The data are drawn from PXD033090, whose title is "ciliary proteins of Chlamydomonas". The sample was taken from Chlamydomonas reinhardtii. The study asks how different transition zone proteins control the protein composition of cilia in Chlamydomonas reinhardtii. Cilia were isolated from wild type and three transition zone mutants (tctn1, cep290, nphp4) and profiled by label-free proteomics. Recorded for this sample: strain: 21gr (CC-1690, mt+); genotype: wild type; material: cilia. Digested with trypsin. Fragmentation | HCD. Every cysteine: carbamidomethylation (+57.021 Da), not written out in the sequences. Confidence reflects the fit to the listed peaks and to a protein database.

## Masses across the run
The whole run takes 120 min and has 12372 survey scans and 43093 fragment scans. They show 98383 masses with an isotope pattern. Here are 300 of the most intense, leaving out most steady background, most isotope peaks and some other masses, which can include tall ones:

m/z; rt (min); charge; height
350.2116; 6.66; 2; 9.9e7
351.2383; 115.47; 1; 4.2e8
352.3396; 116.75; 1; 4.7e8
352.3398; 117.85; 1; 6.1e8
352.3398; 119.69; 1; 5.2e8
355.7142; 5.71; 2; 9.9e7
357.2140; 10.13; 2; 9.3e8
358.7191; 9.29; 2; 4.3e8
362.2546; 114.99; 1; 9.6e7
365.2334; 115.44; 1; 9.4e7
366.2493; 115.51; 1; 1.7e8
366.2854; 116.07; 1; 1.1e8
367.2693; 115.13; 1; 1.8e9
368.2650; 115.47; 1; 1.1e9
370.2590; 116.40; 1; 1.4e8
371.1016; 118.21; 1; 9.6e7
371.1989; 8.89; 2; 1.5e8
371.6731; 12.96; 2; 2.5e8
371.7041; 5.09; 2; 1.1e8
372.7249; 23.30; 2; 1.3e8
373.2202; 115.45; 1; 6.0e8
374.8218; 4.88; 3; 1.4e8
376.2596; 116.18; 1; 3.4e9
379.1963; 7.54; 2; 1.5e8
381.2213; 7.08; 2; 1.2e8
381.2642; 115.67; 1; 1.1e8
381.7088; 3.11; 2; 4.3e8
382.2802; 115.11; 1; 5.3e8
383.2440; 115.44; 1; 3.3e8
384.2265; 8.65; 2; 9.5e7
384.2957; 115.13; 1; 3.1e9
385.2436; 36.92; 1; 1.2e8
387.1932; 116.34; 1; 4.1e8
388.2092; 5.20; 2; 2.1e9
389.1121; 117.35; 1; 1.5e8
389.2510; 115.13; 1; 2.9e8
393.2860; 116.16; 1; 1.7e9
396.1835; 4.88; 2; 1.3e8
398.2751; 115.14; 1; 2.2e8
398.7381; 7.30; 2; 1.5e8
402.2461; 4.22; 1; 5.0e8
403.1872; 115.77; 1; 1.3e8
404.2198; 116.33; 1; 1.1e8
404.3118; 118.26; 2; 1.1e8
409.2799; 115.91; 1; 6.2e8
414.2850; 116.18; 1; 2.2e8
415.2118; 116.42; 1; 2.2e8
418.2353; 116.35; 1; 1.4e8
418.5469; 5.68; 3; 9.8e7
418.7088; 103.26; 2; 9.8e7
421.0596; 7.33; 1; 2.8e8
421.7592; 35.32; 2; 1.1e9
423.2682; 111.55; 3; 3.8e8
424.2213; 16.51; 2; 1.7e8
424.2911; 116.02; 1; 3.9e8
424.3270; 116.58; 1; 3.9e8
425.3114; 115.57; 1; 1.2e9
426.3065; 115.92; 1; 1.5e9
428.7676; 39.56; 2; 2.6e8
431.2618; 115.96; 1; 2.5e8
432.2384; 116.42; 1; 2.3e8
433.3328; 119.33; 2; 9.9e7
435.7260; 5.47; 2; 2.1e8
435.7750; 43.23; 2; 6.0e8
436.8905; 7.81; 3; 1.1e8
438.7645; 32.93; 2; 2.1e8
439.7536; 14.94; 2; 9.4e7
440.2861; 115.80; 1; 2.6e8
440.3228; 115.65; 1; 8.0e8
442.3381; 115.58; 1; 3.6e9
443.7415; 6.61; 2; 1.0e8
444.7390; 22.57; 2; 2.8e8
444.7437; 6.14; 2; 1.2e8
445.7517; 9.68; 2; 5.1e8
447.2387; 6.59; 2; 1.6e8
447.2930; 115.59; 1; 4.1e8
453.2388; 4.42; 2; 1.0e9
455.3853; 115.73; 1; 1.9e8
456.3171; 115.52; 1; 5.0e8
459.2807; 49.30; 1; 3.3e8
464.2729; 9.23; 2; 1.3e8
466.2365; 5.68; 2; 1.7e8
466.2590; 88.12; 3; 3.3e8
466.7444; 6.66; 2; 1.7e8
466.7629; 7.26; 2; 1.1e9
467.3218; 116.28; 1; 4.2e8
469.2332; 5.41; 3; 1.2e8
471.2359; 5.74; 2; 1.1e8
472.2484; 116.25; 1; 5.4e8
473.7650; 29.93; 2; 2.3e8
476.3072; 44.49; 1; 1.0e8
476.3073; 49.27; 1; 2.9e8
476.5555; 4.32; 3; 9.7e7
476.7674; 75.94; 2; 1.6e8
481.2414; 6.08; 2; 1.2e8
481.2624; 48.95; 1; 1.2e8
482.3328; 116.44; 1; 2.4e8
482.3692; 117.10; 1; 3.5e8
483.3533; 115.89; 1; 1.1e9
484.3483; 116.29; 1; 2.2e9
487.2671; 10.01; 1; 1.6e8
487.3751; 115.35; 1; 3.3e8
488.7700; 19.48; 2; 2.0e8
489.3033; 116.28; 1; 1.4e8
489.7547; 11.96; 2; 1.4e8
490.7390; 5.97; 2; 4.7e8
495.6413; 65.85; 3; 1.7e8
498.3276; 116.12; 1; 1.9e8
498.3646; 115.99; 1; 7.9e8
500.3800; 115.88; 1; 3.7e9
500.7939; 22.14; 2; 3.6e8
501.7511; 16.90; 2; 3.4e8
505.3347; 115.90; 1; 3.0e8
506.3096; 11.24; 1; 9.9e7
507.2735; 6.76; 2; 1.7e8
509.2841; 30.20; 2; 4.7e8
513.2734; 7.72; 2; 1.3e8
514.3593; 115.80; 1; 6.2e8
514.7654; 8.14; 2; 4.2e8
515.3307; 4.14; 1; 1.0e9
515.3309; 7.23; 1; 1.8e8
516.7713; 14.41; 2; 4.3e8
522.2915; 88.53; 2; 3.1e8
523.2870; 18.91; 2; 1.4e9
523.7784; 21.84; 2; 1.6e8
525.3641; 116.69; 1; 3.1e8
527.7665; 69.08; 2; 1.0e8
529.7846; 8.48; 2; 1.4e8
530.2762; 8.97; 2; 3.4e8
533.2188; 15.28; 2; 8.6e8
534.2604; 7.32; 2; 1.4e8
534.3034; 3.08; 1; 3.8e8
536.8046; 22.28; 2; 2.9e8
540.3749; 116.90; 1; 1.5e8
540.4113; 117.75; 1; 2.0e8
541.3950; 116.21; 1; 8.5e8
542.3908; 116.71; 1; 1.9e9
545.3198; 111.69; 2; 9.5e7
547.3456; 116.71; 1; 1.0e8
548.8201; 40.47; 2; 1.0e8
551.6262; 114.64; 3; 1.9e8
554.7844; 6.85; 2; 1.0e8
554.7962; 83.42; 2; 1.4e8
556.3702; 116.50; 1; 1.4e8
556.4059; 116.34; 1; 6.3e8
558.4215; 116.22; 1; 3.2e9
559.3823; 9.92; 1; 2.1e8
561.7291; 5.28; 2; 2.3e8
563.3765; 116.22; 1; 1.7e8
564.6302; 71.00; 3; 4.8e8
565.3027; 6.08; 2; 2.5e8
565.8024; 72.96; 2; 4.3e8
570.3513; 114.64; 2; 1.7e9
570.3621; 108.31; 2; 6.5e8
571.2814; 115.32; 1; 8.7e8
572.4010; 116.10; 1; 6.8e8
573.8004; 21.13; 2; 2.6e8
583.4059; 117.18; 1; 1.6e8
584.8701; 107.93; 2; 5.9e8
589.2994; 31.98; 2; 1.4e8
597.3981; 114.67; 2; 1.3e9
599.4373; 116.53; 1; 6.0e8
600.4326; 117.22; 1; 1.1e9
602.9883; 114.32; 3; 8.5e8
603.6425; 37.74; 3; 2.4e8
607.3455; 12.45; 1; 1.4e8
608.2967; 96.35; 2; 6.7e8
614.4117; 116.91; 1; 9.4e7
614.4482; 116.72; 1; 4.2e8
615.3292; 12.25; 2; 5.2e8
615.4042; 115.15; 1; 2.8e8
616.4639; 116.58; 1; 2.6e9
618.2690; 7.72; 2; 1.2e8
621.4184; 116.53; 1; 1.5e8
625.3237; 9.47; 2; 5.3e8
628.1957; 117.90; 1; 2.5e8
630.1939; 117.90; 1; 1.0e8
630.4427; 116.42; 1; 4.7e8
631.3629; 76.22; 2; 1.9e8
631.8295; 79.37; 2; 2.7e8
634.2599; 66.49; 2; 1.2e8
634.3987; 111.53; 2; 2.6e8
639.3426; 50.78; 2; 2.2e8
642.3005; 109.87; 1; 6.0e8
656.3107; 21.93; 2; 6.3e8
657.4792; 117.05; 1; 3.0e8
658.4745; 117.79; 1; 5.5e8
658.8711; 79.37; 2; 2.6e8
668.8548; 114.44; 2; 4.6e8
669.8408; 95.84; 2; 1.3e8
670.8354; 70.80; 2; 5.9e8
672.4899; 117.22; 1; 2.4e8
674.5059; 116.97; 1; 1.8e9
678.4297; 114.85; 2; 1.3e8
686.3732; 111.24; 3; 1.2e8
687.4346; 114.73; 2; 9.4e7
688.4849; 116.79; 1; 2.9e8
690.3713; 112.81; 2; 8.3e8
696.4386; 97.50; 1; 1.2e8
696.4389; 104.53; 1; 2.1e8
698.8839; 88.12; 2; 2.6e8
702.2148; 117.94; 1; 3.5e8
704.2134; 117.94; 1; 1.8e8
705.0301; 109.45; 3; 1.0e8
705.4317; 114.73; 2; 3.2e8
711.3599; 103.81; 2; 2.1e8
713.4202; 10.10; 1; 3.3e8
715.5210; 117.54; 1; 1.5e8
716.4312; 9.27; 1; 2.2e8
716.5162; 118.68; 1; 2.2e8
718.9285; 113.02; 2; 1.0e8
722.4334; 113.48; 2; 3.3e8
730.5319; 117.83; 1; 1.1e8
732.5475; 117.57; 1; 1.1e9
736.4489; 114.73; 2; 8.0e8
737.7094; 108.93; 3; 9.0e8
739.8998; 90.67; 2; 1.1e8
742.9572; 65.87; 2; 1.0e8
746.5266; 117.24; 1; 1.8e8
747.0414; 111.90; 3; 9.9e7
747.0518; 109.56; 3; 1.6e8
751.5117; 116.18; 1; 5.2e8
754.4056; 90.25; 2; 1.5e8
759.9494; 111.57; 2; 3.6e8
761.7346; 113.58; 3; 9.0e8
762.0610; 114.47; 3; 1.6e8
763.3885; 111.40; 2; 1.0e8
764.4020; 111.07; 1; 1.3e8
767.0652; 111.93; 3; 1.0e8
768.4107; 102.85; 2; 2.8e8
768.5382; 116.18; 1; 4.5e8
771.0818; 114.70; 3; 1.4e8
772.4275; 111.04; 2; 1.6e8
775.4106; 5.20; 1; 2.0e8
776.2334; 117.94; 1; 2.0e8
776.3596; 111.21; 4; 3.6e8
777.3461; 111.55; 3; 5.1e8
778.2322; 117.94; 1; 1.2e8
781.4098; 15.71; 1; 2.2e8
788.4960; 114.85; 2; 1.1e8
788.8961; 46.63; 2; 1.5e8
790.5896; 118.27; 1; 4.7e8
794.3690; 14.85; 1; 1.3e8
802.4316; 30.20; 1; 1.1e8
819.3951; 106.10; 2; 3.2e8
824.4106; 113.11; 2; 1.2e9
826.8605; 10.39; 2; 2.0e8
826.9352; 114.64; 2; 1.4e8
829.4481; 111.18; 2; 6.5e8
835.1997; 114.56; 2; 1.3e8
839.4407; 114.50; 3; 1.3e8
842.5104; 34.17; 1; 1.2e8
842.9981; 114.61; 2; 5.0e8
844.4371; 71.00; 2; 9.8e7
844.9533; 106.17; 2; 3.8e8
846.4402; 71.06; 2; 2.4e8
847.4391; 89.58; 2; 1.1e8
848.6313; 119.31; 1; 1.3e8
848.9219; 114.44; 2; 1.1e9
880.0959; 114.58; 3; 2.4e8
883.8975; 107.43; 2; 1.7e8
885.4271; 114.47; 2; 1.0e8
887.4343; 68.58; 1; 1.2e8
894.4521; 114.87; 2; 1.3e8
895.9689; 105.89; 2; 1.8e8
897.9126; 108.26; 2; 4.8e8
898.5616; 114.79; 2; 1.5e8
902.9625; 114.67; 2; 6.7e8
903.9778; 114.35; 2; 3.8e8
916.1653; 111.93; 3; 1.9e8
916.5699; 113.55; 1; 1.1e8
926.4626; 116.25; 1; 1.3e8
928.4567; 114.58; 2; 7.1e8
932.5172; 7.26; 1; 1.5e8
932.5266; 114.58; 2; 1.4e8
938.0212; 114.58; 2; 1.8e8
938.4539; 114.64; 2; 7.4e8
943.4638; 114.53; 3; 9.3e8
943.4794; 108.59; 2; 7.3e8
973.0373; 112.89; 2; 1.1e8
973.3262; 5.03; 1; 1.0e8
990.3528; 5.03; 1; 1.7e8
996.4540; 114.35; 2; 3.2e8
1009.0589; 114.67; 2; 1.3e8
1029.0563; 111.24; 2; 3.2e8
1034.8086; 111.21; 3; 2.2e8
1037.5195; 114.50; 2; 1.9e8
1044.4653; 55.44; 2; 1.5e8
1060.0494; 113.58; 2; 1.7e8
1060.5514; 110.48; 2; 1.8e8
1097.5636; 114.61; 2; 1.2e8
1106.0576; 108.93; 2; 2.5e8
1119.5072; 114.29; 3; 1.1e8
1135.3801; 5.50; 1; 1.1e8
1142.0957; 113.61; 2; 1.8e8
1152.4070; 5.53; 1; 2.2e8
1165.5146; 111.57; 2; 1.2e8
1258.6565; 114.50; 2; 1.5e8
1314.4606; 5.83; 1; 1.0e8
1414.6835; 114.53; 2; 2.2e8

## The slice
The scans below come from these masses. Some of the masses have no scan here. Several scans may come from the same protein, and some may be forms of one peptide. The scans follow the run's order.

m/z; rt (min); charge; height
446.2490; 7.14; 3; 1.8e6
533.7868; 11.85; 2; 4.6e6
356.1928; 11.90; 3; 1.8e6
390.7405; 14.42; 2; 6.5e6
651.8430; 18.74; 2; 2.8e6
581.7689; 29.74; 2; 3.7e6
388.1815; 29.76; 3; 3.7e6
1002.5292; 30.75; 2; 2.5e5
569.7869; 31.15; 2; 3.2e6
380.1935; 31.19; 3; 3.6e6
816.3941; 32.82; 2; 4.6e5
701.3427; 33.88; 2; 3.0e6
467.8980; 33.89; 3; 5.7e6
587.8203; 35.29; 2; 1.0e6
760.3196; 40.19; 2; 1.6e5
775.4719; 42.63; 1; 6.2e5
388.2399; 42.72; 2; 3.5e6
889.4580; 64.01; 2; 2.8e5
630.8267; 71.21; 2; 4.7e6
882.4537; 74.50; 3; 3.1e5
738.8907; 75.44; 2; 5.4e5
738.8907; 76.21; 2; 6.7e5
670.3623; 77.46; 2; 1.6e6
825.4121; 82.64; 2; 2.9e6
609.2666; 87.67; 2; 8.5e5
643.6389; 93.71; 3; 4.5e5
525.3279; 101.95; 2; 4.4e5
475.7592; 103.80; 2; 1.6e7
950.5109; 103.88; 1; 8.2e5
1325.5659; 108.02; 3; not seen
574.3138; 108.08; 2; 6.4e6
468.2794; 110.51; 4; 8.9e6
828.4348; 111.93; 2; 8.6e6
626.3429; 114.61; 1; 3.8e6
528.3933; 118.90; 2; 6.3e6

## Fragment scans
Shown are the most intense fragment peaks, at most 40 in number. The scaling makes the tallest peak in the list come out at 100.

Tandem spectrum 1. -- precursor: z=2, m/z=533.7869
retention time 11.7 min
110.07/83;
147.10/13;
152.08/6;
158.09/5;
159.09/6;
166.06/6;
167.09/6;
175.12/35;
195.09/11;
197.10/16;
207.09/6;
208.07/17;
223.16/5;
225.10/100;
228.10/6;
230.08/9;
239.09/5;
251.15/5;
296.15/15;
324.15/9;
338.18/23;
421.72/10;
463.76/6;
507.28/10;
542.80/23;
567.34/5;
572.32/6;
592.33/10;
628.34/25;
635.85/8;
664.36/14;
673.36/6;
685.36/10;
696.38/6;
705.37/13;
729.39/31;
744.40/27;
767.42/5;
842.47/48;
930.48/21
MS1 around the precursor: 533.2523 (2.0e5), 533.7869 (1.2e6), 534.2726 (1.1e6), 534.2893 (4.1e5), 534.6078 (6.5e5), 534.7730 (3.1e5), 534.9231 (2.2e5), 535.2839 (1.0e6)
ID: SHITPNLER [0.98]
Protein: Uncharacterized protein (CHLRE_14g617250v5, A8HNU2)
Peak labels: 110.07 is H immonium; 158.09 is y1-NH3; 175.12 is y1; 197.10 is a2; 207.09 is b2-H2O; 223.16 is internal-HI-CO; 225.10 is b2; 251.15 is internal-HI; 338.18 is b3; 628.34 is y5; 729.39 is y6; 842.47 is y7

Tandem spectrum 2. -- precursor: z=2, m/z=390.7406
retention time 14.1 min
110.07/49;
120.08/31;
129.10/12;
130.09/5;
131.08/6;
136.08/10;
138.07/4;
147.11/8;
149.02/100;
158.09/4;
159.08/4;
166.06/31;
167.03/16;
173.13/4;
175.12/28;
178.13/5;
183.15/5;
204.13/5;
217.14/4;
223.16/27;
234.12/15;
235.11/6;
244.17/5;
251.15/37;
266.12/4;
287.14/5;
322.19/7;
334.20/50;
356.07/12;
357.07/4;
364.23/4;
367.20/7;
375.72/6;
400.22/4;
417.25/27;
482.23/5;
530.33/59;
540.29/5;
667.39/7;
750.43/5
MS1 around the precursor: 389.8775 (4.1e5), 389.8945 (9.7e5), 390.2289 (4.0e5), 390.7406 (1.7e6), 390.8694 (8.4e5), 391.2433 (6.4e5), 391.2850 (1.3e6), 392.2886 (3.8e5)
ID: HIIAGAAK [0.60]; else IHIAGAAK [0.25]; else something else [0.15]
Protein: Uncharacterized protein (CHLRE_08g360100v5, A8JGG5), if the peptide is right
Peak labels, assuming the first: 110.07 is H immonium; 129.10 is y1-H2O; 130.09 is y1-NH3; 147.11 is y1; 223.16 is a2; 251.15 is b2; 364.23 is b3; 400.22 is y5-NH3; 417.25 is y5; 530.33 is y6

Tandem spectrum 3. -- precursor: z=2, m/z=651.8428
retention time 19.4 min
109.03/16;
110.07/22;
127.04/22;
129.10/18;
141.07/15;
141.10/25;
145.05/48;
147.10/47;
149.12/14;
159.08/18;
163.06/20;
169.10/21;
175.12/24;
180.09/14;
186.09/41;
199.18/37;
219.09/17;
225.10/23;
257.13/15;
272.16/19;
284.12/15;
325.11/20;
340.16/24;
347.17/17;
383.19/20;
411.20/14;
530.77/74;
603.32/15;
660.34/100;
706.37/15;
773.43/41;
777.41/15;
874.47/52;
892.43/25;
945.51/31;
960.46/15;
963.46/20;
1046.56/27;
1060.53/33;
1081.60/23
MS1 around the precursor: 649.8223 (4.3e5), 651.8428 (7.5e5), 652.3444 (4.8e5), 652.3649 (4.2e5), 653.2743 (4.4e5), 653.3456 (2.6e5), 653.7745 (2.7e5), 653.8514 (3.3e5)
ID: GGAATATLGATGAAGR [0.99]
Protein: Uncharacterized protein (CHLRE_14g617250v5, A8HNU2)
Peak labels: 175.12 is y1; 186.09 is b3; 257.13 is b4; 272.16 is internal-TLG; 340.16 is b5-H2O; 411.20 is b6-H2O; 603.32 is y7; 660.34 is y8; 773.43 is y9; 874.47 is y10; 945.51 is y11; 1046.56 is y12

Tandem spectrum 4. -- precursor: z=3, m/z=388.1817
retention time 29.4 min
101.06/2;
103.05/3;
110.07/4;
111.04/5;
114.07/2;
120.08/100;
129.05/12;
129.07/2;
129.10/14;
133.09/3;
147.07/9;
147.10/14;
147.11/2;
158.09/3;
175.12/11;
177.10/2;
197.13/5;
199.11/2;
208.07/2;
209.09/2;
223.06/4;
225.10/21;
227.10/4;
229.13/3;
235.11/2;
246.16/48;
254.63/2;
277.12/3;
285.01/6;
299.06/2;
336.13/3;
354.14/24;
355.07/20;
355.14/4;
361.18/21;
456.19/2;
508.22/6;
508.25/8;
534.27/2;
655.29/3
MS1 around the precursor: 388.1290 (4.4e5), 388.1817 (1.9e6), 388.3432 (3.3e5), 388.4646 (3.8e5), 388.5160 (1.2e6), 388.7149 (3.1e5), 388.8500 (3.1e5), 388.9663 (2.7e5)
ID: SHEPGFFDAR [0.99]
Protein: Guanylate kinase 1 (CHLRE_08g377350v5, A0A2K3DHS7)
Peak labels: 110.07 is H immonium; 120.08 is F immonium; 158.09 is y1-NH3; 175.12 is y1; 199.11 is internal-EP-CO; 209.09 is internal-EP-H2O; 225.10 is b2; 227.10 is internal-EP; 229.13 is y2-NH3; 246.16 is y2; 254.63 is y4²⁺; 336.13 is b3-H2O; 354.14 is b3; 361.18 is y3; 508.25 is y4

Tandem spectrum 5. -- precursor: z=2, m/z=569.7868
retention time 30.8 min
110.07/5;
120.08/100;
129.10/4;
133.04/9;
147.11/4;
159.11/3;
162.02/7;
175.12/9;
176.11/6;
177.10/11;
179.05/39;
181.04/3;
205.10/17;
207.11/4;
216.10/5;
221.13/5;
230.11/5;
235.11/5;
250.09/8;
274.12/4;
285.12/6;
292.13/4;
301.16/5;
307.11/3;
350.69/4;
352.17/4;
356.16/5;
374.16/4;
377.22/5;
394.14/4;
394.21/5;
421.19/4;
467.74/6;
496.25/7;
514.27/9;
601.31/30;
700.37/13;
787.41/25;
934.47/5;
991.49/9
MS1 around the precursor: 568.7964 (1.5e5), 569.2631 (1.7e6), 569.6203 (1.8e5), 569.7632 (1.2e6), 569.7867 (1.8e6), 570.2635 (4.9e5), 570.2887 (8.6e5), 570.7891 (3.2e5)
ID: FGFSVSHTTR [0.99]
Protein: Guanylate kinase 1 (CHLRE_08g377350v5, A0A2K3DHS7)
Peak labels: 110.07 is H immonium; 120.08 is F immonium; 175.12 is y1; 177.10 is a2; 205.10 is b2; 207.11 is internal-FS-CO; 235.11 is internal-FS; 274.12 is internal-GFS-H2O; 292.13 is internal-GFS; 301.16 is y5²⁺; 350.69 is y6²⁺; 352.17 is b3; 377.22 is y3; 394.21 is y7²⁺; 421.19 is b4-H2O; 467.74 is y8²⁺; 496.25 is y9²⁺; 514.27 is y4; 601.31 is y5; 700.37 is y6; 787.41 is y7; 934.47 is y8; 991.49 is y9

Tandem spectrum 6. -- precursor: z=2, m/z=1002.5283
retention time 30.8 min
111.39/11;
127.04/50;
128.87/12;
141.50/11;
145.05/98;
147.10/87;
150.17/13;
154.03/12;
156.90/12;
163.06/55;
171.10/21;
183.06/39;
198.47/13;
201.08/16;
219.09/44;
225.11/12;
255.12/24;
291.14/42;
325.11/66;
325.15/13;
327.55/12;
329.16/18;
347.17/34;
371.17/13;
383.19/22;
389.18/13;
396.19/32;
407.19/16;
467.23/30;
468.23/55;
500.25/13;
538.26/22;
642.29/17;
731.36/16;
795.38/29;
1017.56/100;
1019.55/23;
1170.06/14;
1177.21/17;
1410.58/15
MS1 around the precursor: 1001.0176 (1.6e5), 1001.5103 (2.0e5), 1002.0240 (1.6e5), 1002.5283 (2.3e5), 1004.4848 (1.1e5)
ID: unassigned

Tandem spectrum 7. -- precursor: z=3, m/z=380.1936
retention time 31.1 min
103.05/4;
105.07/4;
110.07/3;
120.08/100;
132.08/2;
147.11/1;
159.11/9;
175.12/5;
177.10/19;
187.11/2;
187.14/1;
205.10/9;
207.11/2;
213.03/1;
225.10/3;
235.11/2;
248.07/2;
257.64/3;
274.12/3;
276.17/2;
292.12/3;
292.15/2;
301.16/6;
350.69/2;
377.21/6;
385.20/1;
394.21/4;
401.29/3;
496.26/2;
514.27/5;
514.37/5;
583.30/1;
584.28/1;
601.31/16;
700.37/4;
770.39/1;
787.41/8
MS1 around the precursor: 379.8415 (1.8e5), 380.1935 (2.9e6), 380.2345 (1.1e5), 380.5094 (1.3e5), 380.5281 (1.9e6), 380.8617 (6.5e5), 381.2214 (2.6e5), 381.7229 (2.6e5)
Same neutral mass as scan 5, in a different charge state and at about the same time. Shared peaks include scan 5's y4, y5, y5²⁺, y6, y6²⁺, y7, y7²⁺ and y9²⁺.
ID: FGFSVSHTTR [0.99]
Protein: Guanylate kinase 1 (CHLRE_08g377350v5, A0A2K3DHS7)
Peak labels: 110.07 is H immonium; 120.08 is F immonium; 159.11 is internal-SV-CO; 175.12 is y1; 177.10 is a2; 187.11 is internal-SV; 205.10 is b2; 207.11 is internal-FS-CO; 225.10 is internal-SH; 235.11 is internal-FS; 257.64 is y4²⁺; 276.17 is y2; 292.15 is y5-H2O²⁺; 301.16 is y5²⁺; 350.69 is y6²⁺; 377.21 is y3; 385.20 is y7-H2O²⁺; 394.21 is y7²⁺; 496.26 is y9²⁺; 514.27 is y4; 583.30 is y5-H2O; 584.28 is y5-NH3; 601.31 is y5; 700.37 is y6; 787.41 is y7

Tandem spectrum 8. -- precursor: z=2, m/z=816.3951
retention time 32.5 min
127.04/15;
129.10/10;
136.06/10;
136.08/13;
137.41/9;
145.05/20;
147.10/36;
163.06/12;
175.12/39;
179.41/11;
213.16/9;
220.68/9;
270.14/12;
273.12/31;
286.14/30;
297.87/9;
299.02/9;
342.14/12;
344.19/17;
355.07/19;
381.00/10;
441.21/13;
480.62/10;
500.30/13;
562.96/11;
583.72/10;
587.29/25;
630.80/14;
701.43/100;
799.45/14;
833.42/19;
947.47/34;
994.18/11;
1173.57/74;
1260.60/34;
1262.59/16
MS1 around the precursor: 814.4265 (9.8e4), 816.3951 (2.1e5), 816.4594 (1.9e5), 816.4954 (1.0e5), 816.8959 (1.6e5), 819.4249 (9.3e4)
ID: GSAGVSPEGGPAGGYAAAR [0.90]
Protein: Flagellar associated protein (CHLRE_14g625550v5, A0A2K3CYA1)
Peak labels: 136.08 is Y immonium; 175.12 is y1; 273.12 is b4; 441.21 is b6-H2O; 587.29 is y13²⁺; 630.80 is y14²⁺; 947.47 is y11; 1173.57 is y13; 1260.60 is y14

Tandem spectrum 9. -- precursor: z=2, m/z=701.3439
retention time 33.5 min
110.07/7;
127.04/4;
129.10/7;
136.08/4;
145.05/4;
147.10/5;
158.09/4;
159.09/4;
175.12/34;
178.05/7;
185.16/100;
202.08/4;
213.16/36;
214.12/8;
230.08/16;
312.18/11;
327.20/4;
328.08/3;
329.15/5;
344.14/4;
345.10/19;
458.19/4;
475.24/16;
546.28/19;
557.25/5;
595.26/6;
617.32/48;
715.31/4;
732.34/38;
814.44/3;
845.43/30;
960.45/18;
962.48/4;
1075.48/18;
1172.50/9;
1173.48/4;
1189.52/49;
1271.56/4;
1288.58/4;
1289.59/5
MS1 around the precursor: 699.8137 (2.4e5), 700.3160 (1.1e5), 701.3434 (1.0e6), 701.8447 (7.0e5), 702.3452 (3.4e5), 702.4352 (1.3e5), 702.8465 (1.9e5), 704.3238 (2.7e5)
ID: IVNDDLDAAYHR [0.99]
Protein: Guanylate kinase 1 (CHLRE_08g377350v5, A0A2K3DHS7)
Peak labels: 110.07 is H immonium; 136.08 is Y immonium; 158.09 is y1-NH3; 175.12 is y1; 185.16 is a2; 202.08 is internal-ND-CO; 213.16 is b2; 214.12 is internal-VN; 230.08 is internal-ND; 312.18 is y2; 327.20 is b3; 329.15 is internal-VND; 344.14 is internal-DDL; 345.10 is internal-NDD; 458.19 is internal-NDDL; 475.24 is y3; 546.28 is y4; 557.25 is b5; 595.26 is y10²⁺; 617.32 is y5; 715.31 is y6-NH3; 732.34 is y6; 845.43 is y7; 960.45 is y8; 1075.48 is y9; 1172.50 is y10-NH3; 1189.52 is y10; 1271.56 is y11-NH3; 1288.58 is y11; 1289.59 is y11 M+1

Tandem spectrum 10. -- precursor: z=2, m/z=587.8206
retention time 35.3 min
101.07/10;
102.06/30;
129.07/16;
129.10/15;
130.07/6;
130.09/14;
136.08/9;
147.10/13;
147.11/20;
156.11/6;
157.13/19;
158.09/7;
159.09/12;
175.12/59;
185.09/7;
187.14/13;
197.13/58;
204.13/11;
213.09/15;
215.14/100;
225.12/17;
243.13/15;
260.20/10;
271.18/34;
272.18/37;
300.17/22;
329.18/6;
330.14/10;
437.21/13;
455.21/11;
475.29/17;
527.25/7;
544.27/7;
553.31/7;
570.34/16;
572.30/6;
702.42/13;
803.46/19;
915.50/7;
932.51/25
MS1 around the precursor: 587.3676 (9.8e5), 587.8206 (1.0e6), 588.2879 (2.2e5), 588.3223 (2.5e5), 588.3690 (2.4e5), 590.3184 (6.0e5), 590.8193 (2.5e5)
ID: EIETINSQIK [0.99]
Protein: Uncharacterized protein (CHLRE_14g617250v5, A8HNU2)
Peak labels: 101.07 is Q immonium; 102.06 is a1; 129.10 is y1-H2O; 130.09 is y1-NH3; 147.11 is y1; 215.14 is a2; 225.12 is b2-H2O; 243.13 is b2; 260.20 is y2; 329.18 is internal-TIN; 330.14 is internal-NSQ; 455.21 is b4-H2O; 475.29 is y4; 572.30 is y5-NH3; 702.42 is y6; 803.46 is y7; 932.51 is y8

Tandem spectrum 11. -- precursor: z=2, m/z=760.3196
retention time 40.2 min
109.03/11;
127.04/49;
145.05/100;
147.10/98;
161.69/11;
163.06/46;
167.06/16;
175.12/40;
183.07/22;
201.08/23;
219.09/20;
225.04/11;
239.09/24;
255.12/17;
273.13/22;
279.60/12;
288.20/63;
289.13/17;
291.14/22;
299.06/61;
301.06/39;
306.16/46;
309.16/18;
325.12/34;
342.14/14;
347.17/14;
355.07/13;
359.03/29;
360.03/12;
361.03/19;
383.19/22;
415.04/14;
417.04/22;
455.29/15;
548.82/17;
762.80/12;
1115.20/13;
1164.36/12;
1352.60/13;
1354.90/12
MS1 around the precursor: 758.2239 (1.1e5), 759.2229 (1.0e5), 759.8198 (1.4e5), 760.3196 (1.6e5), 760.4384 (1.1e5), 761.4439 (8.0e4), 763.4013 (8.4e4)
ID: none found

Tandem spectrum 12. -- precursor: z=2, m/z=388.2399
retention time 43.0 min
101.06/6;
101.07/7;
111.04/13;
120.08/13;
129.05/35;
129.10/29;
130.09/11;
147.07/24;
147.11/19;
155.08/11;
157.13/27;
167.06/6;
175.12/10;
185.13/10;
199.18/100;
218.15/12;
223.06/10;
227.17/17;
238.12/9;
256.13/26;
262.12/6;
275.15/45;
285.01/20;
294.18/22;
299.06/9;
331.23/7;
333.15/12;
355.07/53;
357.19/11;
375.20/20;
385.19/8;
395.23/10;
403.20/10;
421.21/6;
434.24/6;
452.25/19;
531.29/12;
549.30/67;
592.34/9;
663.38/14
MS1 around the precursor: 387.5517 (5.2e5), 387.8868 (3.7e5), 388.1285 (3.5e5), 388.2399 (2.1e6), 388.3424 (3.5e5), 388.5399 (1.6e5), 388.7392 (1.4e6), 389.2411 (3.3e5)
ID: LLPGTFK [0.99]
Protein: Guanylate kinase 1 (CHLRE_08g377350v5, A0A2K3DHS7)
Peak labels: 120.08 is F immonium; 129.10 is y1-H2O; 130.09 is y1-NH3; 147.11 is y1; 155.08 is internal-PG; 199.18 is a2; 227.17 is b2; 238.12 is internal-PGT-H2O; 256.13 is internal-PGT; 275.15 is y5²⁺; 294.18 is y2; 395.23 is y3; 403.20 is internal-PGTF; 434.24 is y4-H2O; 452.25 is y4; 531.29 is y5-H2O; 549.30 is y5

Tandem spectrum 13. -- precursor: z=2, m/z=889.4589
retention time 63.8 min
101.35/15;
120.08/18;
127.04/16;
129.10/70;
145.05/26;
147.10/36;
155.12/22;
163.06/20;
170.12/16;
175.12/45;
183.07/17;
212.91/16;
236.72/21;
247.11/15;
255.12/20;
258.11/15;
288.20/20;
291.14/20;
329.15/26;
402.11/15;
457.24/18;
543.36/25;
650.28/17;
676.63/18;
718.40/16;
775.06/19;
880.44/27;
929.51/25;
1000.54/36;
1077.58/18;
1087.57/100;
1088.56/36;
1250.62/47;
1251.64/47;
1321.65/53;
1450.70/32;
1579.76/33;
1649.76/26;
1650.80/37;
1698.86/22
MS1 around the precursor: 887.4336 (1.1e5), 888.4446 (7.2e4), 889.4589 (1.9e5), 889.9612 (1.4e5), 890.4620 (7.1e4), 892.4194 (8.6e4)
ID: KAGAEAYSAEQEAAILR [0.99]
Protein: Guanylate kinase 1 (CHLRE_08g377350v5, A0A2K3DHS7)
Peak labels: 175.12 is y1; 258.11 is internal-GAE; 288.20 is y2; 329.15 is internal-AEQ; 457.24 is b5; 543.36 is y5; 880.44 is precursor-H2O²⁺; 929.51 is y8; 1000.54 is y9; 1087.57 is y10; 1250.62 is y11; 1321.65 is y12; 1450.70 is y13

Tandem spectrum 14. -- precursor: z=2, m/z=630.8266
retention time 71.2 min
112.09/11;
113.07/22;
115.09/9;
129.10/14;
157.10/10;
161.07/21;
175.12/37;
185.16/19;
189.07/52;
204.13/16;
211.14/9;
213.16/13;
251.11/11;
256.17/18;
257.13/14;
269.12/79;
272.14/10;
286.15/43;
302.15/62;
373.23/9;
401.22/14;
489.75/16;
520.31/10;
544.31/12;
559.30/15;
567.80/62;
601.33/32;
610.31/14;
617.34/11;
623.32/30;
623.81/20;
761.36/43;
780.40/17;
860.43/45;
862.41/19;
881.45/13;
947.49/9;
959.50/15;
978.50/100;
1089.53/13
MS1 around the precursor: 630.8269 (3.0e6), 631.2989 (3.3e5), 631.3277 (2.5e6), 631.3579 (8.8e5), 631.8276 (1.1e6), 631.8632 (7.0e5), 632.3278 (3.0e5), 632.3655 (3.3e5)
ID: GMLVVCGPSGVGK [0.99]
Protein: Guanylate kinase 1 (CHLRE_08g377350v5, A0A2K3DHS7)
Peak labels: 129.10 is y1-H2O; 161.07 is a2; 189.07 is b2; 204.13 is y2; 302.15 is b3; 373.23 is a4; 401.22 is b4; 544.31 is y6; 601.33 is y7; 761.36 is y8; 860.43 is y9; 959.50 is y10

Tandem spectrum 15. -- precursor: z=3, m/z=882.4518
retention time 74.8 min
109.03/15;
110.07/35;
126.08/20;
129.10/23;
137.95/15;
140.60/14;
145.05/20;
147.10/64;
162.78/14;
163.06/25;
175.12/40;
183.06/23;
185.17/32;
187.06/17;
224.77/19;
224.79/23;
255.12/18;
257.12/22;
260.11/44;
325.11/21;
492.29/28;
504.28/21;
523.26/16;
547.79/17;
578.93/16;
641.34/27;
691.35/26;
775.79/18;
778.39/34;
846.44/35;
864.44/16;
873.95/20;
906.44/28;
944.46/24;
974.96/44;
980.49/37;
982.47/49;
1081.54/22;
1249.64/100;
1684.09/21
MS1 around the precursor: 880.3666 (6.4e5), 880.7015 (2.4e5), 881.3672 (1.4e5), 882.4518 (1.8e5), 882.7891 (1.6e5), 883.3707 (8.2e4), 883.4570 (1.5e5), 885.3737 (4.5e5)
ID: unidentified

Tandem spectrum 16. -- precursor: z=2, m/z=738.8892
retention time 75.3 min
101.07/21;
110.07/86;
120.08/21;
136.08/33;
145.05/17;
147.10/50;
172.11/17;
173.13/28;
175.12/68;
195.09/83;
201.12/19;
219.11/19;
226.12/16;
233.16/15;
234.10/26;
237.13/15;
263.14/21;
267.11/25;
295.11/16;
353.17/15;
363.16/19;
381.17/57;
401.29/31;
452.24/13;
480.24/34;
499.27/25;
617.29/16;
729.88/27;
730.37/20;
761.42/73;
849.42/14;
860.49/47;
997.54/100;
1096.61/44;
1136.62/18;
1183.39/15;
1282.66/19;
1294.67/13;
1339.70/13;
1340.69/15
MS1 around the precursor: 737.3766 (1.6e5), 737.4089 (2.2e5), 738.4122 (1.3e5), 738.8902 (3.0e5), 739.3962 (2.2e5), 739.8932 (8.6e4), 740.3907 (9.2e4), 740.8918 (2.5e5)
ID: HGWVHVSTGDLLR [0.99]
Protein: Guanylate kinase 1 (CHLRE_08g377350v5, A0A2K3DHS7)
Peak labels: 110.07 is H immonium; 175.12 is y1; 195.09 is b2; 237.13 is internal-VH; 353.17 is a3; 363.16 is b3-H2O; 381.17 is b3; 401.29 is y3; 452.24 is a4; 480.24 is b4; 499.27 is y9²⁺; 617.29 is b5; 729.88 is precursor-H2O²⁺; 730.37 is precursor-NH3²⁺; 761.42 is y7; 860.49 is y8; 997.54 is y9; 1096.61 is y10; 1339.70 is y12

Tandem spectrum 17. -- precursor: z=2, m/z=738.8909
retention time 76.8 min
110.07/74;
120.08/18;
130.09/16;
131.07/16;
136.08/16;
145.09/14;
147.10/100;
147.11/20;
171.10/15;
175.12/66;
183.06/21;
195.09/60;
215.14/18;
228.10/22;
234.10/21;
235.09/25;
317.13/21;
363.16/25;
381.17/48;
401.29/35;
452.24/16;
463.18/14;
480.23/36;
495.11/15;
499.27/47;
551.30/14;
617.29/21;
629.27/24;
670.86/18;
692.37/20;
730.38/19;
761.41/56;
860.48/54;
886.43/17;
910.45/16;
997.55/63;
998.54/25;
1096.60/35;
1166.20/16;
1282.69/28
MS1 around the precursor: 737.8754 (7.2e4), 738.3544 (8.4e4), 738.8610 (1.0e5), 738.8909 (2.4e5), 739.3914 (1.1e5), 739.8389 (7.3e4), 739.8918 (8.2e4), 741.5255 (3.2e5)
Same precursor as scan 16, but 2 min later. Recurring here: scan 16's b5, y1, y3, y7, y8, y9, y9²⁺ and y10.
ID: HGWVHVSTGDLLR [0.99]
Protein: Guanylate kinase 1 (CHLRE_08g377350v5, A0A2K3DHS7)
Peak labels: 110.07 is H immonium; 175.12 is y1; 195.09 is b2; 363.16 is b3-H2O; 381.17 is b3; 401.29 is y3; 452.24 is a4; 480.23 is b4; 499.27 is y9²⁺; 617.29 is b5; 761.41 is y7; 860.48 is y8; 886.43 is b8-H2O; 997.55 is y9; 1096.60 is y10; 1282.69 is y11

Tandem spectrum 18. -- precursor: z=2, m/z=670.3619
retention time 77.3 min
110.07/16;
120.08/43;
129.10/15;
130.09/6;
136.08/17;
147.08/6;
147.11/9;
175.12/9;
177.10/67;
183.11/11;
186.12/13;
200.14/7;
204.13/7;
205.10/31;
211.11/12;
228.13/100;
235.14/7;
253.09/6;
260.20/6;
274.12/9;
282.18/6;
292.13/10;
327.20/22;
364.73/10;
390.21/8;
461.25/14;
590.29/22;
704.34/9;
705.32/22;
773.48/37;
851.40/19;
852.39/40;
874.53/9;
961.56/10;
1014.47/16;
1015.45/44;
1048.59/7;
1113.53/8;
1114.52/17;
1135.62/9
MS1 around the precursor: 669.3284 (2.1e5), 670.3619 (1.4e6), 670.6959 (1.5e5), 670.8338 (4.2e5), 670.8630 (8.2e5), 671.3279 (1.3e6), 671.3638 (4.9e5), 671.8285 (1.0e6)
ID: GFSSSTPTTTLLK [0.99]
Protein: Uncharacterized protein (CHLRE_14g617250v5, A8HNU2)
Peak labels: 120.08 is F immonium; 129.10 is y1-H2O; 130.09 is y1-NH3; 147.11 is y1; 177.10 is a2; 205.10 is b2; 260.20 is y2; 274.12 is b3-H2O; 292.13 is b3; 773.48 is y7; 874.53 is y8; 961.56 is y9; 1048.59 is y10; 1135.62 is y11

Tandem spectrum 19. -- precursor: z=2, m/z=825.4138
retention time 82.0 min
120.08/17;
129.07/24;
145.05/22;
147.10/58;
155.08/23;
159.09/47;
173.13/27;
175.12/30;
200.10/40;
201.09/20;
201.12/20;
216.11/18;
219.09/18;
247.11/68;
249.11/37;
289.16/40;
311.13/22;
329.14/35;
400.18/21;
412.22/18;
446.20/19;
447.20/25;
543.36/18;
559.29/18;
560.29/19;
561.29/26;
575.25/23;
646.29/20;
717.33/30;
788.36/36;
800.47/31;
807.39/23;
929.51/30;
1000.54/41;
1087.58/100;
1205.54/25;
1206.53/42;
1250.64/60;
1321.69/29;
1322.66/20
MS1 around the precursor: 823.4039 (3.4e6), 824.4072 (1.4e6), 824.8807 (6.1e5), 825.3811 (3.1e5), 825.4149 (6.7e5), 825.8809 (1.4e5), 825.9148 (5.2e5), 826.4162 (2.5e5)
Compared with scan 13, this peptide measures about 128.09 Da lighter. The peaks in common include scan 13's y1, y5, y8, y9, y10 and y11.
ID: AGAEAYSAEQEAAILR [0.99]
Protein: Guanylate kinase 1 (CHLRE_08g377350v5, A0A2K3DHS7)
Peak labels: 129.07 is b2; 175.12 is y1; 200.10 is b3; 311.13 is b4-H2O; 329.14 is b4; 400.18 is b5; 543.36 is y5; 800.47 is y7; 929.51 is y8; 1000.54 is y9; 1087.58 is y10; 1250.64 is y11; 1321.69 is y12

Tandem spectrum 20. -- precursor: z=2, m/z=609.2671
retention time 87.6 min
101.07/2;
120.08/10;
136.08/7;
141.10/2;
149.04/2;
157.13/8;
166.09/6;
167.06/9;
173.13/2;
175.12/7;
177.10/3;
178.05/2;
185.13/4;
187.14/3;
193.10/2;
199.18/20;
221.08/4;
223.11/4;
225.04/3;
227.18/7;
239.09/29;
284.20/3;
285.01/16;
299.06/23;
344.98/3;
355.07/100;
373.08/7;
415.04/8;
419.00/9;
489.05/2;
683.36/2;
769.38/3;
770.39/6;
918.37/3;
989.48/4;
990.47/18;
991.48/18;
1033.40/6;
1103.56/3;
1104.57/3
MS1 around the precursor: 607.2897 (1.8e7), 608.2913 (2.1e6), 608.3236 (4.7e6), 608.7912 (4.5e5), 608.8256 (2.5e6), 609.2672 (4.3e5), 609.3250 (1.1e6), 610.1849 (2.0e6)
ID: unassigned

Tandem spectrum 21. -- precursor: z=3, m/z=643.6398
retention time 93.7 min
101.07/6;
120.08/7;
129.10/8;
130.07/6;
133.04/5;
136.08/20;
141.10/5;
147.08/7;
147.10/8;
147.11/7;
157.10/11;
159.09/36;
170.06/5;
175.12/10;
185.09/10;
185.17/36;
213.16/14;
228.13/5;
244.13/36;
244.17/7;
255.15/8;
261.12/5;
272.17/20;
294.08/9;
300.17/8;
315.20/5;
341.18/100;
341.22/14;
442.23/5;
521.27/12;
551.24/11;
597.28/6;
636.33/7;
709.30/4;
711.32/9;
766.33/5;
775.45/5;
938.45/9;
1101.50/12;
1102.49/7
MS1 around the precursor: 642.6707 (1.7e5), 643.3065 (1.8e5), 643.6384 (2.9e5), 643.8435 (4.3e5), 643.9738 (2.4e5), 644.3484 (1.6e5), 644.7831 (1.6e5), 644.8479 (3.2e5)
ID: VLWLSDNPCADHPNYK [0.90]
Protein: Flagellar associated protein (CHLRE_14g625550v5, A0A2K3CYA1)
Peak labels: 129.10 is y1-H2O; 133.04 is C(cam) immonium; 136.08 is Y immonium; 147.08 is y2-NH3²⁺; 147.11 is y1; 159.09 is W immonium; 185.17 is a2; 213.16 is b2; 521.27 is y4; 551.24 is y9²⁺; 709.30 is y12²⁺

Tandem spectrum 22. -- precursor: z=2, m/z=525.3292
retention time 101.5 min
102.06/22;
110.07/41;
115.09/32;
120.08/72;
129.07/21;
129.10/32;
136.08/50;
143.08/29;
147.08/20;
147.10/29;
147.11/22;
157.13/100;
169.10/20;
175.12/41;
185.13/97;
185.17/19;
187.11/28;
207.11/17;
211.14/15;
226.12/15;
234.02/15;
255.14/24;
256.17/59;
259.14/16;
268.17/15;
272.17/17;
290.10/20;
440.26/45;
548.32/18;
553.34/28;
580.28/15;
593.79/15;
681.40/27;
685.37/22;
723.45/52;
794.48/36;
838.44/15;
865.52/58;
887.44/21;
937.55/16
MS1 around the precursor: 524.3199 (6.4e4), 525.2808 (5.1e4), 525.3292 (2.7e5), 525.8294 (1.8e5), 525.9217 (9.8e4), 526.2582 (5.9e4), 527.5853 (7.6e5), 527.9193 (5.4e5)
ID: AALLQLPAPR [0.99]
Protein: Uncharacterized protein (CHLRE_01g046250v5, A0A2K3E7S9)
Peak labels: 115.09 is a2; 143.08 is b2; 175.12 is y1; 255.14 is y2-NH3; 256.17 is b3; 272.17 is y2; 440.26 is y4; 553.34 is y5; 681.40 is y6; 794.48 is y7

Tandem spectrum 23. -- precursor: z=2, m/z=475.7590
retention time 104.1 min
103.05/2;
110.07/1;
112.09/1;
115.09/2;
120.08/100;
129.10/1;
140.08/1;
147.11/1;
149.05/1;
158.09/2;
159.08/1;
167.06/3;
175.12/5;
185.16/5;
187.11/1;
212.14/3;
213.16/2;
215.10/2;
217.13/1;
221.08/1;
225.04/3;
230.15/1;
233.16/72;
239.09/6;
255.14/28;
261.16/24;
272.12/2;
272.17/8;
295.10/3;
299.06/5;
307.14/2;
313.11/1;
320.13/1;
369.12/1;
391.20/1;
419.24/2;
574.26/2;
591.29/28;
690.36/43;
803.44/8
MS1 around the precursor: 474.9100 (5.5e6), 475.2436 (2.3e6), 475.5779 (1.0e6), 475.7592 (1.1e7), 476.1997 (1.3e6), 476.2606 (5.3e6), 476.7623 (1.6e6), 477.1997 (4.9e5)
ID: FLVDGFPR [0.99]
Protein: Guanylate kinase 1 (CHLRE_08g377350v5, A0A2K3DHS7)
Peak labels: 112.09 is R-NH3 immonium; 120.08 is F immonium; 158.09 is y1-NH3; 175.12 is y1; 185.16 is internal-LV-CO; 187.11 is internal-VD-CO; 213.16 is internal-LV; 215.10 is internal-VD; 233.16 is a2; 255.14 is y2-NH3; 261.16 is b2; 272.12 is internal-VDG; 272.17 is y2; 320.13 is internal-DGF; 419.24 is y3; 574.26 is y5-NH3; 591.29 is y5; 690.36 is y6; 803.44 is y7

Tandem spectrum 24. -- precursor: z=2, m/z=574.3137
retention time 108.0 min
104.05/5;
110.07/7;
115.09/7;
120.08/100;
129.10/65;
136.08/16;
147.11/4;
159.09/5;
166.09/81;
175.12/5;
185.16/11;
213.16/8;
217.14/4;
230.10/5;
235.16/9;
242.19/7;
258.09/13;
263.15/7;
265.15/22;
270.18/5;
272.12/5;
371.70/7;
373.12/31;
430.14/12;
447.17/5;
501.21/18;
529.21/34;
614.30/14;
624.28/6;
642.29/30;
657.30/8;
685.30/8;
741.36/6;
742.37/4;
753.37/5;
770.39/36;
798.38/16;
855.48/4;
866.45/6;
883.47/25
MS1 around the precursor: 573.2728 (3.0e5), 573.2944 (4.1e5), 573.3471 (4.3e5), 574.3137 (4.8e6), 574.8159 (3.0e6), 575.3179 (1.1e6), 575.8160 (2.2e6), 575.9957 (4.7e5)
ID: IKPCDGVLVF [0.98]
Protein: Guanylate kinase 1 (CHLRE_08g377350v5, A0A2K3DHS7)
Peak labels: 120.08 is F immonium; 166.09 is y1; 185.16 is internal-VL-CO; 213.16 is internal-VL; 230.10 is internal-PC-CO; 242.19 is b2; 258.09 is internal-PC; 265.15 is y2; 270.18 is internal-GVL; 272.12 is internal-DGV; 373.12 is internal-PCD; 430.14 is internal-PCDG; 501.21 is internal-KPCD; 529.21 is internal-PCDGV; 614.30 is b5; 642.29 is internal-PCDGVL; 770.39 is b7; 855.48 is a8; 866.45 is b8-NH3; 883.47 is b8

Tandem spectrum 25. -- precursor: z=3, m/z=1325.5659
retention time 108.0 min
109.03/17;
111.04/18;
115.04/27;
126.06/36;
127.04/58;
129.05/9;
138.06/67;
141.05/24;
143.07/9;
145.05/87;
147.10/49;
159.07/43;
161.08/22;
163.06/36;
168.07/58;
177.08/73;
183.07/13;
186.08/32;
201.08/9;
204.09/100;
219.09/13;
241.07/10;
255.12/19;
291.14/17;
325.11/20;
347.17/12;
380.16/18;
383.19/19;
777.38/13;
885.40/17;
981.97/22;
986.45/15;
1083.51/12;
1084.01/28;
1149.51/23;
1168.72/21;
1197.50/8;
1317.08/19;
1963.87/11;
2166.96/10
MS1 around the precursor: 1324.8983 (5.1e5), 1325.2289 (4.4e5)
ID: no confident match

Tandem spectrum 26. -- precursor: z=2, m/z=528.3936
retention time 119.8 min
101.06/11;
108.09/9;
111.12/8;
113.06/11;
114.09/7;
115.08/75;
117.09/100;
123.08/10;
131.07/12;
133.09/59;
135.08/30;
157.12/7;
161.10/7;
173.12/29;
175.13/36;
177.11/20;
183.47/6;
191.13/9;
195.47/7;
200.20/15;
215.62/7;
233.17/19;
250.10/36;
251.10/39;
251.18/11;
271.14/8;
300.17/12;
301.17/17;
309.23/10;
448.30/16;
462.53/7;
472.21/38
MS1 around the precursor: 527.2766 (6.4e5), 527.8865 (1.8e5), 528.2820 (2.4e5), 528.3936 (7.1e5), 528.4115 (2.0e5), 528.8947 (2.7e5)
ID: unidentified

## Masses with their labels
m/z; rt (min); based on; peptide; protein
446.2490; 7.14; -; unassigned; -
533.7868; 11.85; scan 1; SHITPNLER; Uncharacterized protein (A8HNU2)
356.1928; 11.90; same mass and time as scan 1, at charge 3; SHITPNLER; Uncharacterized protein (A8HNU2)
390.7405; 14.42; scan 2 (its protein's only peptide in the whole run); HIIAGAAK (uncertain); Uncharacterized protein (A8JGG5), if the peptide is right (rests on one peptide)
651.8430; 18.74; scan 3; GGAATATLGATGAAGR; Uncharacterized protein (A8HNU2)
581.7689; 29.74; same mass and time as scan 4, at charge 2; SHEPGFFDAR; Guanylate kinase 1 (A0A2K3DHS7)
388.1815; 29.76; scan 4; SHEPGFFDAR; Guanylate kinase 1 (A0A2K3DHS7)
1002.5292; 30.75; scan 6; unassigned; -
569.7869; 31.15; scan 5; FGFSVSHTTR; Guanylate kinase 1 (A0A2K3DHS7)
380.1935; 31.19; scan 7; FGFSVSHTTR; Guanylate kinase 1 (A0A2K3DHS7)
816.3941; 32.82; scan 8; GSAGVSPEGGPAGGYAAAR; Flagellar associated protein (A0A2K3CYA1)
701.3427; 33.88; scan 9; IVNDDLDAAYHR; Guanylate kinase 1 (A0A2K3DHS7)
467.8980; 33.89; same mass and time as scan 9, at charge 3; IVNDDLDAAYHR; Guanylate kinase 1 (A0A2K3DHS7)
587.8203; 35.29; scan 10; EIETINSQIK; Uncharacterized protein (A8HNU2)
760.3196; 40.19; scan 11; unassigned; -
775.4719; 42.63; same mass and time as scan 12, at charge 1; LLPGTFK; Guanylate kinase 1 (A0A2K3DHS7)
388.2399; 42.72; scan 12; LLPGTFK; Guanylate kinase 1 (A0A2K3DHS7)
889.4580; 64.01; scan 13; KAGAEAYSAEQEAAILR; Guanylate kinase 1 (A0A2K3DHS7)
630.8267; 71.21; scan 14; GMLVVCGPSGVGK; Guanylate kinase 1 (A0A2K3DHS7)
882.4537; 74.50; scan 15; unassigned; -
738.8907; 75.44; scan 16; HGWVHVSTGDLLR; Guanylate kinase 1 (A0A2K3DHS7)
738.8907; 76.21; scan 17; HGWVHVSTGDLLR; Guanylate kinase 1 (A0A2K3DHS7)
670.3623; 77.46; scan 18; GFSSSTPTTTLLK; Uncharacterized protein (A8HNU2)
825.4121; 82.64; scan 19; AGAEAYSAEQEAAILR; Guanylate kinase 1 (A0A2K3DHS7)
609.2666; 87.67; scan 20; unassigned; -
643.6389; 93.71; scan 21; VLWLSDNPCADHPNYK; Flagellar associated protein (A0A2K3CYA1)
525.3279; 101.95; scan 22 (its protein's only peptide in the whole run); AALLQLPAPR; Uncharacterized protein (A0A2K3E7S9) (rests on one peptide)
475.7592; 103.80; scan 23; FLVDGFPR; Guanylate kinase 1 (A0A2K3DHS7)
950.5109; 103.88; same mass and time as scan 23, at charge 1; FLVDGFPR; Guanylate kinase 1 (A0A2K3DHS7)
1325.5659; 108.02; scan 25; unassigned; -
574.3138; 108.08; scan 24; IKPCDGVLVF; Guanylate kinase 1 (A0A2K3DHS7)
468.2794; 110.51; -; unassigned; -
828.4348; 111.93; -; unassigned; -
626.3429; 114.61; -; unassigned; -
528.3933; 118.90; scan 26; unassigned; -

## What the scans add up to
- Scans 1, 3, 10 and 18: 4 peptides of Uncharacterized protein (CHLRE_14g617250v5, A8HNU2). These scans cover residues 67-85 and 146-174 of its 187 residues.
- Scans 4, 5, 7, 9, 12, 13, 14, 16, 17, 19, 23 and 24: 10 peptides of Guanylate kinase 1 (CHLRE_08g377350v5, A0A2K3DHS7). These scans cover residues 28-35, 47-56, 258-270, 622-638, 759-771, 786-795, 915-936 and 944-950 of its 1090 residues.
- Scans 8 and 21: 2 peptides of Flagellar associated protein (CHLRE_14g625550v5, A0A2K3CYA1). These scans cover residues 92-107 and 180-198 of its 246 residues.